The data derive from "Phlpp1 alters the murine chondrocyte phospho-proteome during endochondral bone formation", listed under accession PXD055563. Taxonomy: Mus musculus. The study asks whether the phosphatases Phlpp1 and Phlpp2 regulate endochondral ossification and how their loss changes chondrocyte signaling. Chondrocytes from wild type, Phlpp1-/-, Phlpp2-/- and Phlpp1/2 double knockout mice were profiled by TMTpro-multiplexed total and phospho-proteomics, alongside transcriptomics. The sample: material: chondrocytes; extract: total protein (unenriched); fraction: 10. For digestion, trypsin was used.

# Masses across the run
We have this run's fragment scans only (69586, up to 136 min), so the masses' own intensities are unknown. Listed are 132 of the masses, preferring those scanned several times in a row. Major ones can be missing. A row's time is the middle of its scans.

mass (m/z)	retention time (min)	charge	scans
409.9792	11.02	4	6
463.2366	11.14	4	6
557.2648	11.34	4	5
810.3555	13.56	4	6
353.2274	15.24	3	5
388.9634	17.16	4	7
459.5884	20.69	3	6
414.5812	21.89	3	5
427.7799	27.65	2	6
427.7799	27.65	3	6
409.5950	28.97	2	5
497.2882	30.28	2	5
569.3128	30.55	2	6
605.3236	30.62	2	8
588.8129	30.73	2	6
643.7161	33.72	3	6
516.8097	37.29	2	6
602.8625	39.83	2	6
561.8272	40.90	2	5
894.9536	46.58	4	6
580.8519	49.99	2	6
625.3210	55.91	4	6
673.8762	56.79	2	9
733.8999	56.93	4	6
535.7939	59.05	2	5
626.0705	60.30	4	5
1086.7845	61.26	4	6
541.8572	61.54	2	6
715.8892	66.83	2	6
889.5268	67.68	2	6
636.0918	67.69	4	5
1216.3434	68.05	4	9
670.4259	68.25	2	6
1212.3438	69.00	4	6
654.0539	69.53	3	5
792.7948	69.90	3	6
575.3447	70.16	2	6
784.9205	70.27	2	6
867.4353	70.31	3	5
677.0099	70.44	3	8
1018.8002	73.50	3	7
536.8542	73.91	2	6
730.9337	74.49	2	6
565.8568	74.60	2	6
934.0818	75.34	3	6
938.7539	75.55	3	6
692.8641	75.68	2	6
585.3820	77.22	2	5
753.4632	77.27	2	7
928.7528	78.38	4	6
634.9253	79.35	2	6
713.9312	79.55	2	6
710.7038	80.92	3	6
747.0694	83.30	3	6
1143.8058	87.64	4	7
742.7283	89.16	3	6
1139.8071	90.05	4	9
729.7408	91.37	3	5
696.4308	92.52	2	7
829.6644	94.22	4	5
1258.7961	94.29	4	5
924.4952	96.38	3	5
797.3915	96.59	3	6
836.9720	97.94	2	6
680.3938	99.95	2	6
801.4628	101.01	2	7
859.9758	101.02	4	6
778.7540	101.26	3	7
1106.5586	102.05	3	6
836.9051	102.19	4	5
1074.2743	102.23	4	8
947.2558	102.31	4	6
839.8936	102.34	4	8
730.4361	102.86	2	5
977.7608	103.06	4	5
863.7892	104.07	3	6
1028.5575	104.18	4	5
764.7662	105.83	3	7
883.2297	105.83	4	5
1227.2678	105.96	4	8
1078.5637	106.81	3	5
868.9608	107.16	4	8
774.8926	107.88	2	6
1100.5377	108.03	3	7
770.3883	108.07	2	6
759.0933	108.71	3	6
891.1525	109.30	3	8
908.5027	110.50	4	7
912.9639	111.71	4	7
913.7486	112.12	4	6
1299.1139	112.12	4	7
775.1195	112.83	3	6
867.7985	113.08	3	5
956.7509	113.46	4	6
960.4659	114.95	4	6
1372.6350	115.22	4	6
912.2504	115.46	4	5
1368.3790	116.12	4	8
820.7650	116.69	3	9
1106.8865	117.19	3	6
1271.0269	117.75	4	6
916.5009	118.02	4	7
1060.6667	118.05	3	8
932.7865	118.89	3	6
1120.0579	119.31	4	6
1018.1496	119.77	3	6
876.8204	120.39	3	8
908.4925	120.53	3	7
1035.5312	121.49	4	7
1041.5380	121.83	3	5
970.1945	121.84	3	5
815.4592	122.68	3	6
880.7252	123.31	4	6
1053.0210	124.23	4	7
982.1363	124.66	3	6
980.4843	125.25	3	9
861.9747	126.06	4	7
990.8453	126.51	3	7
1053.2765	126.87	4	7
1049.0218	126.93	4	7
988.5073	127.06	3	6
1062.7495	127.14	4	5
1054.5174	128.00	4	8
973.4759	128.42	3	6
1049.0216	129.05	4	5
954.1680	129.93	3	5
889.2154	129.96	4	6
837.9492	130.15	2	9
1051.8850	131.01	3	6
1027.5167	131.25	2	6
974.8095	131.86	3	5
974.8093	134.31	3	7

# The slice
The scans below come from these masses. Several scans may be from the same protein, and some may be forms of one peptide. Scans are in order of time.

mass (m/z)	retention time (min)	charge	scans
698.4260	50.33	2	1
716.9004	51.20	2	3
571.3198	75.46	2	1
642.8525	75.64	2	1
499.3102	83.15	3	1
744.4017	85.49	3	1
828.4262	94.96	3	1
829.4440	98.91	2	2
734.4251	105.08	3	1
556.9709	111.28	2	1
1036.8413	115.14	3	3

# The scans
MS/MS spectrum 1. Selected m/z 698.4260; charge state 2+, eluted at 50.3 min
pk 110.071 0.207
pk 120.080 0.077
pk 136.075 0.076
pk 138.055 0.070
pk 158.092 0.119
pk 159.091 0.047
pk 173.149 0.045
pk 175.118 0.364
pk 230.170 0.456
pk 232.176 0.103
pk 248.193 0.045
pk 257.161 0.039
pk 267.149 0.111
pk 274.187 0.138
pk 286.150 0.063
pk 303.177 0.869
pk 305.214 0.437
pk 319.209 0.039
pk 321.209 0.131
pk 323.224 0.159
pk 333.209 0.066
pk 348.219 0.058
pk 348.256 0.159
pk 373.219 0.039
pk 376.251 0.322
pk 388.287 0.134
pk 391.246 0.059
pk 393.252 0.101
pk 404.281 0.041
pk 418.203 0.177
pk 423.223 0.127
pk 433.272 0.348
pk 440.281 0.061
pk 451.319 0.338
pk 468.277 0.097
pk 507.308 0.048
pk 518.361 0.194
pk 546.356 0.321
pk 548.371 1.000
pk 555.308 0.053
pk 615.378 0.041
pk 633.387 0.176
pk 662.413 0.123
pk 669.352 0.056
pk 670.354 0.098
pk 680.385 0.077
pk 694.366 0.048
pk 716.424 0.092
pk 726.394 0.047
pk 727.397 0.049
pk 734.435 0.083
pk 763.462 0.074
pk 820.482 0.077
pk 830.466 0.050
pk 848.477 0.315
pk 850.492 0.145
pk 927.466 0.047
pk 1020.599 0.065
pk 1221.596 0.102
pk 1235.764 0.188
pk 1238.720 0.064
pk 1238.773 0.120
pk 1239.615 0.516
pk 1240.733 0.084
Call: [TMTpro]-AGISTNPK[TMTpro] 99%
Protein: Thioredoxin reductase 2, mitochondrial (Txnrd2, Q9JLT4)
Fragment matches:
pk 110.071 0.207 "unknown"
pk 120.080 0.077 "unknown"
pk 136.075 0.076 "unknown"
pk 138.055 0.070 "unknown"
pk 158.092 0.119 "unknown"
pk 159.091 0.047 "unknown"
pk 173.149 0.045 "unknown"
pk 175.118 0.364 "unknown"
pk 230.170 0.456 "unknown"
pk 232.176 0.103 "unknown"
pk 248.193 0.045 "unknown"
pk 257.161 0.039 "unknown"
pk 267.149 0.111 "unknown"
pk 274.187 0.138 "unknown"
pk 286.150 0.063 "unknown"
pk 303.177 0.869 "unknown"
pk 305.214 0.437 "intact tag"
pk 319.209 0.039 "unknown"
pk 321.209 0.131 "unknown"
pk 323.224 0.159 "unknown"
pk 333.209 0.066 "unknown"
pk 348.219 0.058 "unknown"
pk 348.256 0.159 "a1"
pk 373.219 0.039 "unknown"
pk 376.251 0.322 "b1"
pk 388.287 0.134 "unknown"
pk 391.246 0.059 "unknown"
pk 393.252 0.101 "unknown"
pk 404.281 0.041 "unknown"
pk 418.203 0.177 "unknown"
pk 423.223 0.127 "unknown"
pk 433.272 0.348 "b2"
pk 440.281 0.061 "unknown"
pk 451.319 0.338 "y1"
pk 468.277 0.097 "unknown"
pk 507.308 0.048 "unknown"
pk 518.361 0.194 "a3"
pk 546.356 0.321 "b3"
pk 548.371 1.000 "y2"
pk 555.308 0.053 "unknown"
pk 615.378 0.041 "b4-H2O"
pk 633.387 0.176 "b4"
pk 662.413 0.123 "y3"
pk 669.352 0.056 "unknown"
pk 670.354 0.098 "unknown"
pk 680.385 0.077 "unknown"
pk 694.366 0.048 "unknown"
pk 716.424 0.092 "b5-H2O"
pk 726.394 0.047 "unknown"
pk 727.397 0.049 "unknown"
pk 734.435 0.083 "b5"
pk 763.462 0.074 "y4"
pk 820.482 0.077 "a6"
pk 830.466 0.050 "b6-H2O"
pk 848.477 0.315 "b6"
pk 850.492 0.145 "y5"
pk 927.466 0.047 "unknown"
pk 1020.599 0.065 "y7"
pk 1221.596 0.102 "unknown"
pk 1235.764 0.188 "unknown"
pk 1238.720 0.064 "unknown"
pk 1238.773 0.120 "unknown"
pk 1239.615 0.516 "unknown"
pk 1240.733 0.084 "unknown"

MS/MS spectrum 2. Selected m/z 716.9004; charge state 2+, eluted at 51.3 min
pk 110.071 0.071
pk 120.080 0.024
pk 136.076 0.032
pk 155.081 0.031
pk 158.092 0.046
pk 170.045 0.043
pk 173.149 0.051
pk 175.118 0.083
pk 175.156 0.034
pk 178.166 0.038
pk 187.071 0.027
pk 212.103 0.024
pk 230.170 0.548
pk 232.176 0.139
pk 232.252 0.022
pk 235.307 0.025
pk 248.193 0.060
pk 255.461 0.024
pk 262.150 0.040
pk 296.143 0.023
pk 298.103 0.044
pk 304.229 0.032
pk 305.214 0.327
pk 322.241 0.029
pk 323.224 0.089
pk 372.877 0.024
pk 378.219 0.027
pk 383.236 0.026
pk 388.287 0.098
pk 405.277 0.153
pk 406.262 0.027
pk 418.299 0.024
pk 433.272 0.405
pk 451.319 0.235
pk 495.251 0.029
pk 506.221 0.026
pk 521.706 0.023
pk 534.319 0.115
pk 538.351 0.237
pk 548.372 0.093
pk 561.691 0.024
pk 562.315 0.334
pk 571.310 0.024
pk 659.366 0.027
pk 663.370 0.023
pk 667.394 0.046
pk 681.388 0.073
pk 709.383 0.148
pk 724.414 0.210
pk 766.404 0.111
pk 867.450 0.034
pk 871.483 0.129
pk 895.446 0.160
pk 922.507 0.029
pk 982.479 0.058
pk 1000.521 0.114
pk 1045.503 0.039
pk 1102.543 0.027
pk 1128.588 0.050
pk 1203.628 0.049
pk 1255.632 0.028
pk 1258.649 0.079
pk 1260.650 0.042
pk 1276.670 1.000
Call: [TMTpro]-QEFGESK[TMTpro] 99%
Protein: Methylmalonyl-CoA mutase, mitochondrial (Mmut, P16332)
Fragment matches:
pk 110.071 0.071 "unknown"
pk 120.080 0.024 "immonium F"
pk 136.076 0.032 "unknown"
pk 155.081 0.031 "unknown"
pk 158.092 0.046 "unknown"
pk 170.045 0.043 "unknown"
pk 173.149 0.051 "unknown"
pk 175.118 0.083 "unknown"
pk 175.156 0.034 "unknown"
pk 178.166 0.038 "unknown"
pk 187.071 0.027 "int GE"
pk 212.103 0.024 "unknown"
pk 230.170 0.548 "unknown"
pk 232.176 0.139 "unknown"
pk 232.252 0.022 "unknown"
pk 235.307 0.025 "unknown"
pk 248.193 0.060 "unknown"
pk 255.461 0.024 "unknown"
pk 262.150 0.040 "unknown"
pk 296.143 0.023 "unknown"
pk 298.103 0.044 "unknown"
pk 304.229 0.032 "unknown"
pk 305.214 0.327 "intact tag"
pk 322.241 0.029 "unknown"
pk 323.224 0.089 "unknown"
pk 372.877 0.024 "unknown"
pk 378.219 0.027 "unknown"
pk 383.236 0.026 "unknown"
pk 388.287 0.098 "unknown"
pk 405.277 0.153 "a1"
pk 406.262 0.027 "unknown"
pk 418.299 0.024 "unknown"
pk 433.272 0.405 "b1"
pk 451.319 0.235 "y1"
pk 495.251 0.029 "unknown"
pk 506.221 0.026 "unknown"
pk 521.706 0.023 "unknown"
pk 534.319 0.115 "a2"
pk 538.351 0.237 "y2"
pk 548.372 0.093 "unknown"
pk 561.691 0.024 "unknown"
pk 562.315 0.334 "b2"
pk 571.310 0.024 "unknown"
pk 659.366 0.027 "unknown"
pk 663.370 0.023 "unknown"
pk 667.394 0.046 "y3"
pk 681.388 0.073 "a3"
pk 709.383 0.148 "b3"
pk 724.414 0.210 "y4"
pk 766.404 0.111 "b4"
pk 867.450 0.034 "a5"
pk 871.483 0.129 "y5"
pk 895.446 0.160 "b5"
pk 922.507 0.029 "unknown"
pk 982.479 0.058 "b6"
pk 1000.521 0.114 "y6"
pk 1045.503 0.039 "unknown"
pk 1102.543 0.027 "unknown"
pk 1128.588 0.050 "unknown"
pk 1203.628 0.049 "unknown"
pk 1255.632 0.028 "unknown"
pk 1258.649 0.079 "unknown"
pk 1260.650 0.042 "unknown"
pk 1276.670 1.000 "unknown"

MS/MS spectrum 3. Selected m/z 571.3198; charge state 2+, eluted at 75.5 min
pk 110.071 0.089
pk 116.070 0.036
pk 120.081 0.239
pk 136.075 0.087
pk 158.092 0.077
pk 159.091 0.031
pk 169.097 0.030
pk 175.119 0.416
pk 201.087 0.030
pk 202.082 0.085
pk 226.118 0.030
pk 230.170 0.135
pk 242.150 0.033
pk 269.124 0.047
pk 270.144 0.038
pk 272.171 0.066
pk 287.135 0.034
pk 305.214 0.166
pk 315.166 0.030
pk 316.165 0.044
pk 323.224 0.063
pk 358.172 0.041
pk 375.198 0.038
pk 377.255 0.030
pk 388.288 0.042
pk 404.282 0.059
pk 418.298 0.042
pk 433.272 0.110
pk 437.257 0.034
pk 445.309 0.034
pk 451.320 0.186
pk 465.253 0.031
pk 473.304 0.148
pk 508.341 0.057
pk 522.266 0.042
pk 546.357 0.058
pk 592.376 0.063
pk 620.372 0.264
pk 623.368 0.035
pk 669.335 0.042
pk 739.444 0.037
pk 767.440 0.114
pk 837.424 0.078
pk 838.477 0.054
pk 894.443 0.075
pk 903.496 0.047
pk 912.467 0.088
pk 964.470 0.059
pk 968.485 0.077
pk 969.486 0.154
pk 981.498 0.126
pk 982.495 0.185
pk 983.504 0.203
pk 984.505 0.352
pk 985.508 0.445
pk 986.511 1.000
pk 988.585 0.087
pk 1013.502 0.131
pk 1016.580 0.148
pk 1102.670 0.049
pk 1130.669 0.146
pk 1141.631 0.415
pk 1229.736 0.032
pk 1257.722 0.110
Call: [TMTpro]-PAFFAER 98%
Protein: Annexin A11 (Anxa11, P97384) (or a close relative)
Fragment matches:
pk 110.071 0.089 "unknown"
pk 116.070 0.036 "unknown"
pk 120.081 0.239 "immonium F"
pk 136.075 0.087 "unknown"
pk 158.092 0.077 "y1-NH3"
pk 159.091 0.031 "unknown"
pk 169.097 0.030 "unknown"
pk 175.119 0.416 "y1"
pk 201.087 0.030 "unknown"
pk 202.082 0.085 "unknown"
pk 226.118 0.030 "unknown"
pk 230.170 0.135 "unknown"
pk 242.150 0.033 "unknown"
pk 269.124 0.047 "unknown"
pk 270.144 0.038 "unknown"
pk 272.171 0.066 "unknown"
pk 287.135 0.034 "y2-NH3"
pk 305.214 0.166 "intact tag"
pk 315.166 0.030 "unknown"
pk 316.165 0.044 "unknown"
pk 323.224 0.063 "unknown"
pk 358.172 0.041 "y3-NH3"
pk 375.198 0.038 "y3"
pk 377.255 0.030 "unknown"
pk 388.288 0.042 "unknown"
pk 404.282 0.059 "unknown"
pk 418.298 0.042 "unknown"
pk 433.272 0.110 "unknown"
pk 437.257 0.034 "unknown"
pk 445.309 0.034 "a2"
pk 451.320 0.186 "unknown"
pk 465.253 0.031 "unknown"
pk 473.304 0.148 "b2"
pk 508.341 0.057 "unknown"
pk 522.266 0.042 "y4"
pk 546.357 0.058 "unknown"
pk 592.376 0.063 "a3"
pk 620.372 0.264 "b3"
pk 623.368 0.035 "unknown"
pk 669.335 0.042 "y5"
pk 739.444 0.037 "a4"
pk 767.440 0.114 "b4"
pk 837.424 0.078 "unknown"
pk 838.477 0.054 "b5"
pk 894.443 0.075 "unknown"
pk 903.496 0.047 "unknown"
pk 912.467 0.088 "unknown"
pk 964.470 0.059 "unknown"
pk 968.485 0.077 "unknown"
pk 969.486 0.154 "unknown"
pk 981.498 0.126 "unknown"
pk 982.495 0.185 "unknown"
pk 983.504 0.203 "unknown"
pk 984.505 0.352 "unknown"
pk 985.508 0.445 "unknown"
pk 986.511 1.000 "unknown"
pk 988.585 0.087 "unknown"
pk 1013.502 0.131 "unknown"
pk 1016.580 0.148 "unknown"
pk 1102.670 0.049 "unknown"
pk 1130.669 0.146 "unknown"
pk 1141.631 0.415 "precursor"
pk 1229.736 0.032 "unknown"
pk 1257.722 0.110 "unknown"

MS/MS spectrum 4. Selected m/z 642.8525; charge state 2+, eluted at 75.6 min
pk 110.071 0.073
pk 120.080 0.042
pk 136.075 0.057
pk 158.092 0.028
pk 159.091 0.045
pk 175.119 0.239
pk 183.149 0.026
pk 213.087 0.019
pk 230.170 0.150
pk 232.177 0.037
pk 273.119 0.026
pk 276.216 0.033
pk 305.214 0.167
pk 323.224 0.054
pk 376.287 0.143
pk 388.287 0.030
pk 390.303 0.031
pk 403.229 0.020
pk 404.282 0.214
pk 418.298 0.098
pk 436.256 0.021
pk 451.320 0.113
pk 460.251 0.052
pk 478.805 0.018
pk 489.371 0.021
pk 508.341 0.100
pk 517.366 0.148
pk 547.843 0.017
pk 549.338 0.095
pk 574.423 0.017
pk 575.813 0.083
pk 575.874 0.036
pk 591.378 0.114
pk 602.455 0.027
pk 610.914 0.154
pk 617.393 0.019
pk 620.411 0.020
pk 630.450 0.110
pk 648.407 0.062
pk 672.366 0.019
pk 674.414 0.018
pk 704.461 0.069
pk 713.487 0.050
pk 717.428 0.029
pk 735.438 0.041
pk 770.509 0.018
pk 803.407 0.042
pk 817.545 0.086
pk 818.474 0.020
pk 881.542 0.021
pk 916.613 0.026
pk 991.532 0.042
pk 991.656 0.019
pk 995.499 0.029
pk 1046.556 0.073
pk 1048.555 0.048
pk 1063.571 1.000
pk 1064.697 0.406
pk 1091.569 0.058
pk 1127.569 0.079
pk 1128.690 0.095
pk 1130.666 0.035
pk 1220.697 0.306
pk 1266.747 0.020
Call: [TMTpro]-LMVSM[Oxidation]LDR 90%
Protein: Sorcin (Sri, Q6P069)
Fragment matches:
pk 110.071 0.073 "unknown"
pk 120.080 0.042 "unknown"
pk 136.075 0.057 "unknown"
pk 158.092 0.028 "y1-NH3"
pk 159.091 0.045 "unknown"
pk 175.119 0.239 "y1"
pk 183.149 0.026 "unknown"
pk 213.087 0.019 "unknown"
pk 230.170 0.150 "unknown"
pk 232.177 0.037 "unknown"
pk 273.119 0.026 "y2-NH3"
pk 276.216 0.033 "unknown"
pk 305.214 0.167 "intact tag"
pk 323.224 0.054 "unknown"
pk 376.287 0.143 "unknown"
pk 388.287 0.030 "unknown"
pk 390.303 0.031 "a1"
pk 403.229 0.020 "y3"
pk 404.282 0.214 "unknown"
pk 418.298 0.098 "b1"
pk 436.256 0.021 "unknown"
pk 451.320 0.113 "unknown"
pk 460.251 0.052 "unknown"
pk 478.805 0.018 "unknown"
pk 489.371 0.021 "unknown"
pk 508.341 0.100 "unknown"
pk 517.366 0.148 "unknown"
pk 547.843 0.017 "unknown"
pk 549.338 0.095 "b2"
pk 574.423 0.017 "unknown"
pk 575.813 0.083 "unknown"
pk 575.874 0.036 "unknown"
pk 591.378 0.114 "unknown"
pk 602.455 0.027 "unknown"
pk 610.914 0.154 "unknown"
pk 617.393 0.019 "unknown"
pk 620.411 0.020 "a3"
pk 630.450 0.110 "unknown"
pk 648.407 0.062 "b3"
pk 672.366 0.019 "y6-CH4SO"
pk 674.414 0.018 "unknown"
pk 704.461 0.069 "unknown"
pk 713.487 0.050 "unknown"
pk 717.428 0.029 "b4-H2O"
pk 735.438 0.041 "b4"
pk 770.509 0.018 "unknown"
pk 803.407 0.042 "y7-CH4SO"
pk 817.545 0.086 "unknown"
pk 818.474 0.020 "b5-CH4SO"
pk 881.542 0.021 "unknown"
pk 916.613 0.026 "unknown"
pk 991.532 0.042 "unknown"
pk 991.656 0.019 "unknown"
pk 995.499 0.029 "unknown"
pk 1046.556 0.073 "unknown"
pk 1048.555 0.048 "unknown"
pk 1063.571 1.000 "unknown"
pk 1064.697 0.406 "unknown"
pk 1091.569 0.058 "unknown"
pk 1127.569 0.079 "unknown"
pk 1128.690 0.095 "unknown"
pk 1130.666 0.035 "unknown"
pk 1220.697 0.306 "unknown"
pk 1266.747 0.020 "unknown"

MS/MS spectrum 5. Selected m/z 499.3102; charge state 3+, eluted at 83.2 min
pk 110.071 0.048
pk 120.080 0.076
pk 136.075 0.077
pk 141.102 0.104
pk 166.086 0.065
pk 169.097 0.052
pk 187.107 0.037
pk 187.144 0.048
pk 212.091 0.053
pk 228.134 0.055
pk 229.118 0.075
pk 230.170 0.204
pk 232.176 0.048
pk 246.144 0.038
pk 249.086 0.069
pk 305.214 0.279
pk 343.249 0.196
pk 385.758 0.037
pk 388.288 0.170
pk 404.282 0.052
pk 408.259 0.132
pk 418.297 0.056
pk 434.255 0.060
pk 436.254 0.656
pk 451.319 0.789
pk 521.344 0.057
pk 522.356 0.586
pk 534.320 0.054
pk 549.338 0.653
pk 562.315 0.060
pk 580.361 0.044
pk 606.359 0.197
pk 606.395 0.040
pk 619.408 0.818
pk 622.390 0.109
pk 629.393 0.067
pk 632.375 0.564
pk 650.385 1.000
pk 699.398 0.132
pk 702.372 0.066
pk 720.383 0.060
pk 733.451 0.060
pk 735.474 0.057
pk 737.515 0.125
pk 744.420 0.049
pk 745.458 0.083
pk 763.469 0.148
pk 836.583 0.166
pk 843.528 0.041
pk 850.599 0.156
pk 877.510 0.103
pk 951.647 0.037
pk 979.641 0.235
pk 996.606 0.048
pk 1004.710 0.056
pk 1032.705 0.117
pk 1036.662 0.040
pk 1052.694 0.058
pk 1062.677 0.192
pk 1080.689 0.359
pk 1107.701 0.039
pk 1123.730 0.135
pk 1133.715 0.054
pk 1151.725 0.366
Call: [TMTpro]-MLTINPAK[TMTpro] 99%
Protein: Calcium/calmodulin-dependent protein kinase type II subunit delta (Camk2d, Q6PHZ2) (or a close relative)
Fragment matches:
pk 110.071 0.048 "unknown"
pk 120.080 0.076 "unknown"
pk 136.075 0.077 "unknown"
pk 141.102 0.104 "int PA-CO"
pk 166.086 0.065 "unknown"
pk 169.097 0.052 "int PA"
pk 187.107 0.037 "unknown"
pk 187.144 0.048 "unknown"
pk 212.091 0.053 "unknown"
pk 228.134 0.055 "int IN"
pk 229.118 0.075 "unknown"
pk 230.170 0.204 "unknown"
pk 232.176 0.048 "unknown"
pk 246.144 0.038 "unknown"
pk 249.086 0.069 "unknown"
pk 305.214 0.279 "intact tag"
pk 343.249 0.196 "unknown"
pk 385.758 0.037 "unknown"
pk 388.288 0.170 "unknown"
pk 404.282 0.052 "unknown"
pk 408.259 0.132 "a1"
pk 418.297 0.056 "unknown"
pk 434.255 0.060 "unknown"
pk 436.254 0.656 "b1"
pk 451.319 0.789 "y1"
pk 521.344 0.057 "a2"
pk 522.356 0.586 "y2"
pk 534.320 0.054 "unknown"
pk 549.338 0.653 "b2"
pk 562.315 0.060 "unknown"
pk 580.361 0.044 "unknown"
pk 606.359 0.197 "unknown"
pk 606.395 0.040 "unknown"
pk 619.408 0.818 "y3"
pk 622.390 0.109 "a3"
pk 629.393 0.067 "unknown"
pk 632.375 0.564 "b3-H2O"
pk 650.385 1.000 "b3"
pk 699.398 0.132 "unknown"
pk 702.372 0.066 "unknown"
pk 720.383 0.060 "unknown"
pk 733.451 0.060 "y4"
pk 735.474 0.057 "a4"
pk 737.515 0.125 "unknown"
pk 744.420 0.049 "unknown"
pk 745.458 0.083 "b4-H2O"
pk 763.469 0.148 "b4"
pk 836.583 0.166 "unknown"
pk 843.528 0.041 "unknown"
pk 850.599 0.156 "unknown"
pk 877.510 0.103 "b5"
pk 951.647 0.037 "unknown"
pk 979.641 0.235 "unknown"
pk 996.606 0.048 "unknown"
pk 1004.710 0.056 "unknown"
pk 1032.705 0.117 "unknown"
pk 1036.662 0.040 "unknown"
pk 1052.694 0.058 "unknown"
pk 1062.677 0.192 "unknown"
pk 1080.689 0.359 "unknown"
pk 1107.701 0.039 "unknown"
pk 1123.730 0.135 "unknown"
pk 1133.715 0.054 "unknown"
pk 1151.725 0.366 "unknown"

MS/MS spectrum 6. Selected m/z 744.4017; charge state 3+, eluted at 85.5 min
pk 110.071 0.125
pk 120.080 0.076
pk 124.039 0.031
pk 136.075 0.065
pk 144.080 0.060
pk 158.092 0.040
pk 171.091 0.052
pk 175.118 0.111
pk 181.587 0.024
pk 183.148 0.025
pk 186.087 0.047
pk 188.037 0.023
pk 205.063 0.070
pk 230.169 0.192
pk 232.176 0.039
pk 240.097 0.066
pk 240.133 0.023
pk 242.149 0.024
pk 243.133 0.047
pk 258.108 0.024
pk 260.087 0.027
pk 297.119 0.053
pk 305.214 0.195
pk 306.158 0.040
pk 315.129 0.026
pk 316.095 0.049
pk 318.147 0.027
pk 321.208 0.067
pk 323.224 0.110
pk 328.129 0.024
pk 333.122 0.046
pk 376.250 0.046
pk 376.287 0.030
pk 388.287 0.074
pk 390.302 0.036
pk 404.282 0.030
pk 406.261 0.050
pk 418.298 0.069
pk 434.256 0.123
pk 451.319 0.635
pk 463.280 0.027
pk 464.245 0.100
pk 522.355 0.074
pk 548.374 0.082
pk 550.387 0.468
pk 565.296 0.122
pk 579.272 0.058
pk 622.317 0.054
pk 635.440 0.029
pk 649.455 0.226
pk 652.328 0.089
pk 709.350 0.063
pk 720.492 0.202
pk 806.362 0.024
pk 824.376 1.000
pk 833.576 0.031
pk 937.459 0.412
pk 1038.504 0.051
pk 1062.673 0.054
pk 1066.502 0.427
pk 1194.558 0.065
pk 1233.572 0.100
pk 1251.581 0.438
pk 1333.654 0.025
Call: [TMTpro]-EMSGDLEQGM[Oxidation]LAVVK[TMTpro] 99%
Protein: Annexin A11 (Anxa11, P97384)
Fragment matches:
pk 110.071 0.125 "unknown"
pk 120.080 0.076 "unknown"
pk 124.039 0.031 "unknown"
pk 136.075 0.065 "unknown"
pk 144.080 0.060 "unknown"
pk 158.092 0.040 "int QG-CO"
pk 171.091 0.052 "unknown"
pk 175.118 0.111 "unknown"
pk 181.587 0.024 "unknown"
pk 183.148 0.025 "unknown"
pk 186.087 0.047 "int QG"
pk 188.037 0.023 "unknown"
pk 205.063 0.070 "int GM[Oxidation]"
pk 230.169 0.192 "unknown"
pk 232.176 0.039 "unknown"
pk 240.097 0.066 "int EQ-H2O"
pk 240.133 0.023 "unknown"
pk 242.149 0.024 "unknown"
pk 243.133 0.047 "int LE"
pk 258.108 0.024 "int EQ"
pk 260.087 0.027 "int SGD"
pk 297.119 0.053 "int EQG-H2O"
pk 305.214 0.195 "intact tag"
pk 306.158 0.040 "unknown"
pk 315.129 0.026 "int EQG"
pk 316.095 0.049 "unknown"
pk 318.147 0.027 "int GM[Oxidation]L"
pk 321.208 0.067 "unknown"
pk 323.224 0.110 "unknown"
pk 328.129 0.024 "unknown"
pk 333.122 0.046 "int QGM[Oxidation]"
pk 376.250 0.046 "unknown"
pk 376.287 0.030 "unknown"
pk 388.287 0.074 "unknown"
pk 390.302 0.036 "unknown"
pk 404.282 0.030 "unknown"
pk 406.261 0.050 "a1"
pk 418.298 0.069 "unknown"
pk 434.256 0.123 "b1"
pk 451.319 0.635 "y1"
pk 463.280 0.027 "unknown"
pk 464.245 0.100 "unknown"
pk 522.355 0.074 "unknown"
pk 548.374 0.082 "unknown"
pk 550.387 0.468 "y2"
pk 565.296 0.122 "b2"
pk 579.272 0.058 "unknown"
pk 622.317 0.054 "unknown"
pk 635.440 0.029 "unknown"
pk 649.455 0.226 "y3"
pk 652.328 0.089 "b3"
pk 709.350 0.063 "b4"
pk 720.492 0.202 "y4"
pk 806.362 0.024 "b5-H2O"
pk 824.376 1.000 "b5"
pk 833.576 0.031 "y5"
pk 937.459 0.412 "b6"
pk 1038.504 0.051 "a7"
pk 1062.673 0.054 "unknown"
pk 1066.502 0.427 "b7"
pk 1194.558 0.065 "b8"
pk 1233.572 0.100 "b9-H2O"
pk 1251.581 0.438 "b9"
pk 1333.654 0.025 "unknown"

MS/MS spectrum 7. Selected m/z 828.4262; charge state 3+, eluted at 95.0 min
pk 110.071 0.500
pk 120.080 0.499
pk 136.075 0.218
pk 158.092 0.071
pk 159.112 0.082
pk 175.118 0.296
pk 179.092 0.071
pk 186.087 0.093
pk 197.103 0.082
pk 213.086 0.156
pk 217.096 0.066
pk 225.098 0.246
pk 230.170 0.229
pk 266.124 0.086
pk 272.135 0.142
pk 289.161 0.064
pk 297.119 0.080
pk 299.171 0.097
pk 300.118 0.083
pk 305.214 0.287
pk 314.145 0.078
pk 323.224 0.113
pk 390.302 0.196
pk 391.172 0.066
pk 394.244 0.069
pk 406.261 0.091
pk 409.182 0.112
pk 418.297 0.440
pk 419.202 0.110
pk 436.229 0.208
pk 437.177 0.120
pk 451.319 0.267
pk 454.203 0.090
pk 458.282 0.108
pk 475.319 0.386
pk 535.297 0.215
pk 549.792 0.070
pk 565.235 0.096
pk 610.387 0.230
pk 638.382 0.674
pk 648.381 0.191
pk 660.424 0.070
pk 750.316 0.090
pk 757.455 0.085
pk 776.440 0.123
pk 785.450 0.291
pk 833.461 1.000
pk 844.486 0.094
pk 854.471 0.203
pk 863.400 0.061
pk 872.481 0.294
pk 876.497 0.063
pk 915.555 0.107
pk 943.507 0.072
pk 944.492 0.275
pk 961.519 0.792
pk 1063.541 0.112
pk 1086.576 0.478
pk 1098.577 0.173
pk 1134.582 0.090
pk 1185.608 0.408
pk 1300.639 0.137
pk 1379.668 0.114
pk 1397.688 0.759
Call: [TMTpro]-LGYFSVDPDSHQGQIVFNR 99%
Protein: Glutamine--tRNA ligase (Qars1, Q8BML9)
Fragment matches:
pk 110.071 0.500 "immonium H"
pk 120.080 0.499 "immonium F"
pk 136.075 0.218 "immonium Y"
pk 158.092 0.071 "y1-NH3"
pk 159.112 0.082 "unknown"
pk 175.118 0.296 "y1"
pk 179.092 0.071 "unknown"
pk 186.087 0.093 "int QG"
pk 197.103 0.082 "int SH-CO"
pk 213.086 0.156 "int DP"
pk 217.096 0.066 "unknown"
pk 225.098 0.246 "int SH"
pk 230.170 0.229 "unknown"
pk 266.124 0.086 "int HQ"
pk 272.135 0.142 "y2-NH3"
pk 289.161 0.064 "y2"
pk 297.119 0.080 "unknown"
pk 299.171 0.097 "int GQI"
pk 300.118 0.083 "int PDS"
pk 305.214 0.287 "intact tag"
pk 314.145 0.078 "int QGQ"
pk 323.224 0.113 "unknown"
pk 390.302 0.196 "a1"
pk 391.172 0.066 "unknown"
pk 394.244 0.069 "unknown"
pk 406.261 0.091 "unknown"
pk 409.182 0.112 "unknown"
pk 418.297 0.440 "b1"
pk 419.202 0.110 "y3-NH3"
pk 436.229 0.208 "y3"
pk 437.177 0.120 "int PDSH"
pk 451.319 0.267 "unknown"
pk 454.203 0.090 "unknown"
pk 458.282 0.108 "unknown"
pk 475.319 0.386 "b2"
pk 535.297 0.215 "y4"
pk 549.792 0.070 "y9^2"
pk 565.235 0.096 "int PDSHQ"
pk 610.387 0.230 "a3"
pk 638.382 0.674 "b3"
pk 648.381 0.191 "y5"
pk 660.424 0.070 "unknown"
pk 750.316 0.090 "unknown"
pk 757.455 0.085 "a4"
pk 776.440 0.123 "y6"
pk 785.450 0.291 "b4"
pk 833.461 1.000 "y7"
pk 844.486 0.094 "a5"
pk 854.471 0.203 "b5-H2O"
pk 863.400 0.061 "unknown"
pk 872.481 0.294 "b5"
pk 876.497 0.063 "unknown"
pk 915.555 0.107 "unknown"
pk 943.507 0.072 "unknown"
pk 944.492 0.275 "y8-NH3"
pk 961.519 0.792 "y8"
pk 1063.541 0.112 "unknown"
pk 1086.576 0.478 "b7"
pk 1098.577 0.173 "y9"
pk 1134.582 0.090 "unknown"
pk 1185.608 0.408 "y10"
pk 1300.639 0.137 "y11"
pk 1379.668 0.114 "y12-H2O"
pk 1397.688 0.759 "y12"

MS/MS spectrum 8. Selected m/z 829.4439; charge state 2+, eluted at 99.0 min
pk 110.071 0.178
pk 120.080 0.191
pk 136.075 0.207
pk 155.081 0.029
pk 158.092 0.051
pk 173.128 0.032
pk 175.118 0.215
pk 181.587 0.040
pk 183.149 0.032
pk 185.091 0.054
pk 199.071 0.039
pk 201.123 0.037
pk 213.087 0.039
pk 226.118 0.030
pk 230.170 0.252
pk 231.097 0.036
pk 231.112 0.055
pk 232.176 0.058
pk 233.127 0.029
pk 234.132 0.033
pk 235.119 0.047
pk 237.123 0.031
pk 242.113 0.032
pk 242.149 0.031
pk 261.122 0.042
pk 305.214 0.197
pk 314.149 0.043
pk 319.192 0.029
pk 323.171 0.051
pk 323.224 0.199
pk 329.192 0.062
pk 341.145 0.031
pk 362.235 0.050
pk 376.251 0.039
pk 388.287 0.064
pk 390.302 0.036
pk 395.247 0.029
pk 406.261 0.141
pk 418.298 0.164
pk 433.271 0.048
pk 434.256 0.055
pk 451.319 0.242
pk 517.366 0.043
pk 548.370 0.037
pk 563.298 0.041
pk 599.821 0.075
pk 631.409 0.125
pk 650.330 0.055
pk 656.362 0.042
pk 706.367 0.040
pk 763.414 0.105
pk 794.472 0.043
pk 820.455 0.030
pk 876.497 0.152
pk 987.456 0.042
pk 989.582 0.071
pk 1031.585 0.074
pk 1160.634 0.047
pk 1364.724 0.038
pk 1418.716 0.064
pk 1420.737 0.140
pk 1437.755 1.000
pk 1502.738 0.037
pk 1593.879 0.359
Call: [TMTpro]-EESLLLFEAM[Oxidation]R 99%
Protein: Glutamine--tRNA ligase (Qars1, Q8BML9)
Fragment matches:
pk 110.071 0.178 "unknown"
pk 120.080 0.191 "immonium F"
pk 136.075 0.207 "unknown"
pk 155.081 0.029 "unknown"
pk 158.092 0.051 "y1-NH3"
pk 173.128 0.032 "unknown"
pk 175.118 0.215 "y1"
pk 181.587 0.040 "unknown"
pk 183.149 0.032 "unknown"
pk 185.091 0.054 "unknown"
pk 199.071 0.039 "unknown"
pk 201.123 0.037 "unknown"
pk 213.087 0.039 "unknown"
pk 226.118 0.030 "unknown"
pk 230.170 0.252 "unknown"
pk 231.097 0.036 "unknown"
pk 231.112 0.055 "unknown"
pk 232.176 0.058 "unknown"
pk 233.127 0.029 "unknown"
pk 234.132 0.033 "unknown"
pk 235.119 0.047 "unknown"
pk 237.123 0.031 "unknown"
pk 242.113 0.032 "unknown"
pk 242.149 0.031 "unknown"
pk 261.122 0.042 "unknown"
pk 305.214 0.197 "intact tag"
pk 314.149 0.043 "unknown"
pk 319.192 0.029 "unknown"
pk 323.171 0.051 "unknown"
pk 323.224 0.199 "unknown"
pk 329.192 0.062 "y3-CH4SO"
pk 341.145 0.031 "unknown"
pk 362.235 0.050 "unknown"
pk 376.251 0.039 "unknown"
pk 388.287 0.064 "unknown"
pk 390.302 0.036 "unknown"
pk 395.247 0.029 "unknown"
pk 406.261 0.141 "a1"
pk 418.298 0.164 "unknown"
pk 433.271 0.048 "unknown"
pk 434.256 0.055 "b1"
pk 451.319 0.242 "unknown"
pk 517.366 0.043 "unknown"
pk 548.370 0.037 "unknown"
pk 563.298 0.041 "b2"
pk 599.821 0.075 "unknown"
pk 631.409 0.125 "unknown"
pk 650.330 0.055 "b3"
pk 656.362 0.042 "unknown"
pk 706.367 0.040 "unknown"
pk 763.414 0.105 "b4"
pk 794.472 0.043 "unknown"
pk 820.455 0.030 "unknown"
pk 876.497 0.152 "b5"
pk 987.456 0.042 "unknown"
pk 989.582 0.071 "b6"
pk 1031.585 0.074 "y9-CH4SO"
pk 1160.634 0.047 "y10-CH4SO"
pk 1364.724 0.038 "unknown"
pk 1418.716 0.064 "unknown"
pk 1420.737 0.140 "unknown"
pk 1437.755 1.000 "unknown"
pk 1502.738 0.037 "unknown"
pk 1593.879 0.359 "unknown"

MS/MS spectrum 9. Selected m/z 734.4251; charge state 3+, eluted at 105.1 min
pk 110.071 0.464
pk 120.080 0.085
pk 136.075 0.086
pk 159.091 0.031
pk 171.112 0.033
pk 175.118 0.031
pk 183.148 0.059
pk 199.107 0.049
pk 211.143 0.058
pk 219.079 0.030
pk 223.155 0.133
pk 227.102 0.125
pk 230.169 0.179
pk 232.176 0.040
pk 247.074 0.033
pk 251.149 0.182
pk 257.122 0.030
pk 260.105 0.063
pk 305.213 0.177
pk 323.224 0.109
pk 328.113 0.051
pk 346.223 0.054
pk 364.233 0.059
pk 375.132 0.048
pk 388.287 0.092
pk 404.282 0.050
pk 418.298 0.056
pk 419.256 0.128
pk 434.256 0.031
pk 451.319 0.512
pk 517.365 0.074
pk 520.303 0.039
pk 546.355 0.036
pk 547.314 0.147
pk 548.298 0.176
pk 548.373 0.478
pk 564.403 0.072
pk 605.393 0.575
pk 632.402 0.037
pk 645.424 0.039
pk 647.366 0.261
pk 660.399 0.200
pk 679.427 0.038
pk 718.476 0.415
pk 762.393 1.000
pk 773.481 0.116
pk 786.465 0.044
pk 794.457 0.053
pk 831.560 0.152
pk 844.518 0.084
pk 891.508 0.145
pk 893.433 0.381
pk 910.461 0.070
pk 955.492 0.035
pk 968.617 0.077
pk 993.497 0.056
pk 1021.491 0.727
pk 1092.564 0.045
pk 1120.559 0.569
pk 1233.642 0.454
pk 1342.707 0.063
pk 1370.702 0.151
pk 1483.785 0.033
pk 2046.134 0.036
Call: [TMTpro]-NEVDMQVLHLLGPK[TMTpro] 99%
Protein: Glutamine--tRNA ligase (Qars1, Q8BML9)
Fragment matches:
pk 110.071 0.464 "immonium H"
pk 120.080 0.085 "unknown"
pk 136.075 0.086 "unknown"
pk 159.091 0.031 "unknown"
pk 171.112 0.033 "int LG"
pk 175.118 0.031 "unknown"
pk 183.148 0.059 "unknown"
pk 199.107 0.049 "unknown"
pk 211.143 0.058 "unknown"
pk 219.079 0.030 "int DM-CO"
pk 223.155 0.133 "int LH-CO"
pk 227.102 0.125 "unknown"
pk 230.169 0.179 "unknown"
pk 232.176 0.040 "unknown"
pk 247.074 0.033 "int DM"
pk 251.149 0.182 "int LH"
pk 257.122 0.030 "unknown"
pk 260.105 0.063 "int MQ"
pk 305.213 0.177 "intact tag"
pk 323.224 0.109 "unknown"
pk 328.113 0.051 "unknown"
pk 346.223 0.054 "unknown"
pk 364.233 0.059 "int LHL"
pk 375.132 0.048 "int DMQ"
pk 388.287 0.092 "unknown"
pk 404.282 0.050 "unknown"
pk 418.298 0.056 "unknown"
pk 419.256 0.128 "b1"
pk 434.256 0.031 "unknown"
pk 451.319 0.512 "y1"
pk 517.365 0.074 "unknown"
pk 520.303 0.039 "a2"
pk 546.355 0.036 "unknown"
pk 547.314 0.147 "unknown"
pk 548.298 0.176 "b2"
pk 548.373 0.478 "y2"
pk 564.403 0.072 "unknown"
pk 605.393 0.575 "y3"
pk 632.402 0.037 "unknown"
pk 645.424 0.039 "unknown"
pk 647.366 0.261 "b3"
pk 660.399 0.200 "unknown"
pk 679.427 0.038 "unknown"
pk 718.476 0.415 "y4"
pk 762.393 1.000 "b4"
pk 773.481 0.116 "unknown"
pk 786.465 0.044 "unknown"
pk 794.457 0.053 "unknown"
pk 831.560 0.152 "y5"
pk 844.518 0.084 "unknown"
pk 891.508 0.145 "unknown"
pk 893.433 0.381 "b5"
pk 910.461 0.070 "unknown"
pk 955.492 0.035 "unknown"
pk 968.617 0.077 "y6"
pk 993.497 0.056 "a6"
pk 1021.491 0.727 "b6"
pk 1092.564 0.045 "a7"
pk 1120.559 0.569 "b7"
pk 1233.642 0.454 "b8"
pk 1342.707 0.063 "a9"
pk 1370.702 0.151 "b9"
pk 1483.785 0.033 "b10"
pk 2046.134 0.036 "unknown"

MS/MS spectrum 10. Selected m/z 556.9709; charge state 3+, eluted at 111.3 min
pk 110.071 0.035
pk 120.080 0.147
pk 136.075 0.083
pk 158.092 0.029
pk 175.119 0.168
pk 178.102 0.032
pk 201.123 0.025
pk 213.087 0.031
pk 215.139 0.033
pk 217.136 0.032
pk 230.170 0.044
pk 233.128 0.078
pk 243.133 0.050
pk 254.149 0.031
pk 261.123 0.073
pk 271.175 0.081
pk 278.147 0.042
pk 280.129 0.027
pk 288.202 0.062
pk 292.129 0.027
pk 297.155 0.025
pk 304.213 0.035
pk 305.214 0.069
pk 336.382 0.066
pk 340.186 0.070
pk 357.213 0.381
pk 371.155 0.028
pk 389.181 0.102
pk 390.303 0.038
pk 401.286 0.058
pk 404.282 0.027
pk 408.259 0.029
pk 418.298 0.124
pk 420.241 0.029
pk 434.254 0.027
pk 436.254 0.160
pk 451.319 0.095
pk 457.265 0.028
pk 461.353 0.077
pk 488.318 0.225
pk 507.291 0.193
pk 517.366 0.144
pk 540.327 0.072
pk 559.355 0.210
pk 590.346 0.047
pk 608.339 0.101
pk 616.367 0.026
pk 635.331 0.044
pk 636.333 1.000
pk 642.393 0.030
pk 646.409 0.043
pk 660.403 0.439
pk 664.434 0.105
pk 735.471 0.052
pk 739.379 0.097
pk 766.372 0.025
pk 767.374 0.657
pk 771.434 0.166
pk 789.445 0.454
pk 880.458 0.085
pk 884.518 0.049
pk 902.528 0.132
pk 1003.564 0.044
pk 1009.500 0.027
Call: [TMTpro]-MAEMLETASILR 99%
Protein: DNA mismatch repair protein Msh2 (Msh2, P43247)
Fragment matches:
pk 110.071 0.035 "unknown"
pk 120.080 0.147 "unknown"
pk 136.075 0.083 "unknown"
pk 158.092 0.029 "y1-NH3"
pk 175.119 0.168 "y1"
pk 178.102 0.032 "unknown"
pk 201.123 0.025 "int SI"
pk 213.087 0.031 "unknown"
pk 215.139 0.033 "int LE-CO"
pk 217.136 0.032 "unknown"
pk 230.170 0.044 "unknown"
pk 233.128 0.078 "unknown"
pk 243.133 0.050 "int LE"
pk 254.149 0.031 "unknown"
pk 261.123 0.073 "unknown"
pk 271.175 0.081 "y2-NH3"
pk 278.147 0.042 "unknown"
pk 280.129 0.027 "unknown"
pk 288.202 0.062 "y2"
pk 292.129 0.027 "unknown"
pk 297.155 0.025 "unknown"
pk 304.213 0.035 "unknown"
pk 305.214 0.069 "intact tag"
pk 336.382 0.066 "unknown"
pk 340.186 0.070 "unknown"
pk 357.213 0.381 "unknown"
pk 371.155 0.028 "unknown"
pk 389.181 0.102 "unknown"
pk 390.303 0.038 "unknown"
pk 401.286 0.058 "y3"
pk 404.282 0.027 "unknown"
pk 408.259 0.029 "a1"
pk 418.298 0.124 "unknown"
pk 420.241 0.029 "unknown"
pk 434.254 0.027 "unknown"
pk 436.254 0.160 "b1"
pk 451.319 0.095 "unknown"
pk 457.265 0.028 "unknown"
pk 461.353 0.077 "unknown"
pk 488.318 0.225 "y4"
pk 507.291 0.193 "b2"
pk 517.366 0.144 "unknown"
pk 540.327 0.072 "unknown"
pk 559.355 0.210 "y5"
pk 590.346 0.047 "unknown"
pk 608.339 0.101 "a3"
pk 616.367 0.026 "unknown"
pk 635.331 0.044 "unknown"
pk 636.333 1.000 "b3"
pk 642.393 0.030 "y6-H2O"
pk 646.409 0.043 "unknown"
pk 660.403 0.439 "y6"
pk 664.434 0.105 "unknown"
pk 735.471 0.052 "unknown"
pk 739.379 0.097 "a4"
pk 766.372 0.025 "unknown"
pk 767.374 0.657 "b4"
pk 771.434 0.166 "y7-H2O"
pk 789.445 0.454 "y7"
pk 880.458 0.085 "b5"
pk 884.518 0.049 "y8-H2O"
pk 902.528 0.132 "y8"
pk 1003.564 0.044 "unknown"
pk 1009.500 0.027 "b6"

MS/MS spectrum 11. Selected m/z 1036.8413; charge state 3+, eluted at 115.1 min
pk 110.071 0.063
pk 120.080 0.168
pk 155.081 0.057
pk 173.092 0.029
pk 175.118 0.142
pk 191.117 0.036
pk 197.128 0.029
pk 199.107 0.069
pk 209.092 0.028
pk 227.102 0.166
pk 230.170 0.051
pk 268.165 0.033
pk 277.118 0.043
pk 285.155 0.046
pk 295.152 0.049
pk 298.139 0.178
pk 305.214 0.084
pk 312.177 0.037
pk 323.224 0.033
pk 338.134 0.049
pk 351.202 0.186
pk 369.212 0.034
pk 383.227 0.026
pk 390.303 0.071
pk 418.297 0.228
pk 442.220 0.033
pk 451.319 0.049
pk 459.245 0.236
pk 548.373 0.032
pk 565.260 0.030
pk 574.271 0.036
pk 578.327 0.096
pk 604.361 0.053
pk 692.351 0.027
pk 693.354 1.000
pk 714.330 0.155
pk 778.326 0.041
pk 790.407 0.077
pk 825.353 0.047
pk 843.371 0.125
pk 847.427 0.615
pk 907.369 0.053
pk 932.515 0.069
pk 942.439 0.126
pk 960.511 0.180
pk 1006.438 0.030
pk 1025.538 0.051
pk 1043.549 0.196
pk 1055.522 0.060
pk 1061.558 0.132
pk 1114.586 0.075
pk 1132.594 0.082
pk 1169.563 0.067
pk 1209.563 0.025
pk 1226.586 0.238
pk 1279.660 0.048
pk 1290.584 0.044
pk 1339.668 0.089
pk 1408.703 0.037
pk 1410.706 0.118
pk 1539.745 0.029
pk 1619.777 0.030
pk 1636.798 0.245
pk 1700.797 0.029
Call: [TMTpro]-IC[Carbamidomethyl]DPGLTAFEPEALGNLVEGM[Oxidation]DFHR 99%
Protein: Calcium/calmodulin-dependent protein kinase type II subunit delta (Camk2d, Q6PHZ2)
Fragment matches:
pk 110.071 0.063 "immonium H"
pk 120.080 0.168 "immonium F"
pk 155.081 0.057 "int PG"
pk 173.092 0.029 "int TA"
pk 175.118 0.142 "y1"
pk 191.117 0.036 "unknown"
pk 197.128 0.029 "unknown"
pk 199.107 0.069 "int EP-CO"
pk 209.092 0.028 "int EP-H2O"
pk 227.102 0.166 "int EP"
pk 230.170 0.051 "unknown"
pk 268.165 0.033 "int PGL"
pk 277.118 0.043 "int FE"
pk 285.155 0.046 "int LGN"
pk 295.152 0.049 "y2-NH3"
pk 298.139 0.178 "int PEA"
pk 305.214 0.084 "intact tag"
pk 312.177 0.037 "y2"
pk 323.224 0.033 "unknown"
pk 338.134 0.049 "unknown"
pk 351.202 0.186 "unknown"
pk 369.212 0.034 "int PGLT"
pk 383.227 0.026 "unknown"
pk 390.303 0.071 "a1"
pk 418.297 0.228 "b1"
pk 442.220 0.033 "y3-NH3"
pk 451.319 0.049 "unknown"
pk 459.245 0.236 "y3"
pk 548.373 0.032 "unknown"
pk 565.260 0.030 "unknown"
pk 574.271 0.036 "y4"
pk 578.327 0.096 "b2"
pk 604.361 0.053 "unknown"
pk 692.351 0.027 "unknown"
pk 693.354 1.000 "b3"
pk 714.330 0.155 "y6-CH4SO"
pk 778.326 0.041 "y6"
pk 790.407 0.077 "b4"
pk 825.353 0.047 "unknown"
pk 843.371 0.125 "y7-CH4SO"
pk 847.427 0.615 "b5"
pk 907.369 0.053 "y7"
pk 932.515 0.069 "a6"
pk 942.439 0.126 "y8-CH4SO"
pk 960.511 0.180 "b6"
pk 1006.438 0.030 "y8"
pk 1025.538 0.051 "unknown"
pk 1043.549 0.196 "b7-H2O"
pk 1055.522 0.060 "y9-CH4SO"
pk 1061.558 0.132 "b7"
pk 1114.586 0.075 "b8-H2O"
pk 1132.594 0.082 "b8"
pk 1169.563 0.067 "y10-CH4SO"
pk 1209.563 0.025 "unknown"
pk 1226.586 0.238 "y11-CH4SO"
pk 1279.660 0.048 "b9"
pk 1290.584 0.044 "y11"
pk 1339.668 0.089 "y12-CH4SO"
pk 1408.703 0.037 "b10"
pk 1410.706 0.118 "y13-CH4SO"
pk 1539.745 0.029 "y14-CH4SO"
pk 1619.777 0.030 "unknown"
pk 1636.798 0.245 "y15-CH4SO"
pk 1700.797 0.029 "y15"

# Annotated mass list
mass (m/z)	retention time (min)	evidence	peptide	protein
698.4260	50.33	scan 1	[TMTpro]-AGISTNPK[TMTpro]	Txnrd2
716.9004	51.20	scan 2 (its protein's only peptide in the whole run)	[TMTpro]-QEFGESK[TMTpro]	Mmut (rests on one peptide)
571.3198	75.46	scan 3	[TMTpro]-PAFFAER	Anxa11 (or a close relative)
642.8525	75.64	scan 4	[TMTpro]-LMVSM[Oxidation]LDR	Sri
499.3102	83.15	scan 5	[TMTpro]-MLTINPAK[TMTpro]	Camk2d (or a close relative)
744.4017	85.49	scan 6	[TMTpro]-EMSGDLEQGM[Oxidation]LAVVK[TMTpro]	Anxa11
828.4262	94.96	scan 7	[TMTpro]-LGYFSVDPDSHQGQIVFNR	Qars1
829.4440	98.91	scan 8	[TMTpro]-EESLLLFEAM[Oxidation]R	Qars1
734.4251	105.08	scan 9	[TMTpro]-NEVDMQVLHLLGPK[TMTpro]	Qars1
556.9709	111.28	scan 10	[TMTpro]-MAEMLETASILR	Msh2
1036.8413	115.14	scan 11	[TMTpro]-IC[Carbamidomethyl]DPGLTAFEPEALGNLVEGM[Oxidation]DFHR	Camk2d

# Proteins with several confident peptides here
- Scans 3 and 6: 2 peptides of Annexin A11 (Anxa11, P97384). These scans cover residues 411-425 and 431-437 of its 503 residues. 1 of the peptides could also come from a close relative.
- Scans 5 and 11: 2 peptides of Calcium/calmodulin-dependent protein kinase type II subunit delta (Camk2d, Q6PHZ2). These scans cover residues 252-259 and 372-396 of its 499 residues. 1 of the peptides could also come from a close relative.
- Scans 7, 8 and 9: 3 peptides of Glutamine--tRNA ligase (Qars1, Q8BML9). These scans cover residues 167-180, 381-391 and 746-764 of its 775 residues.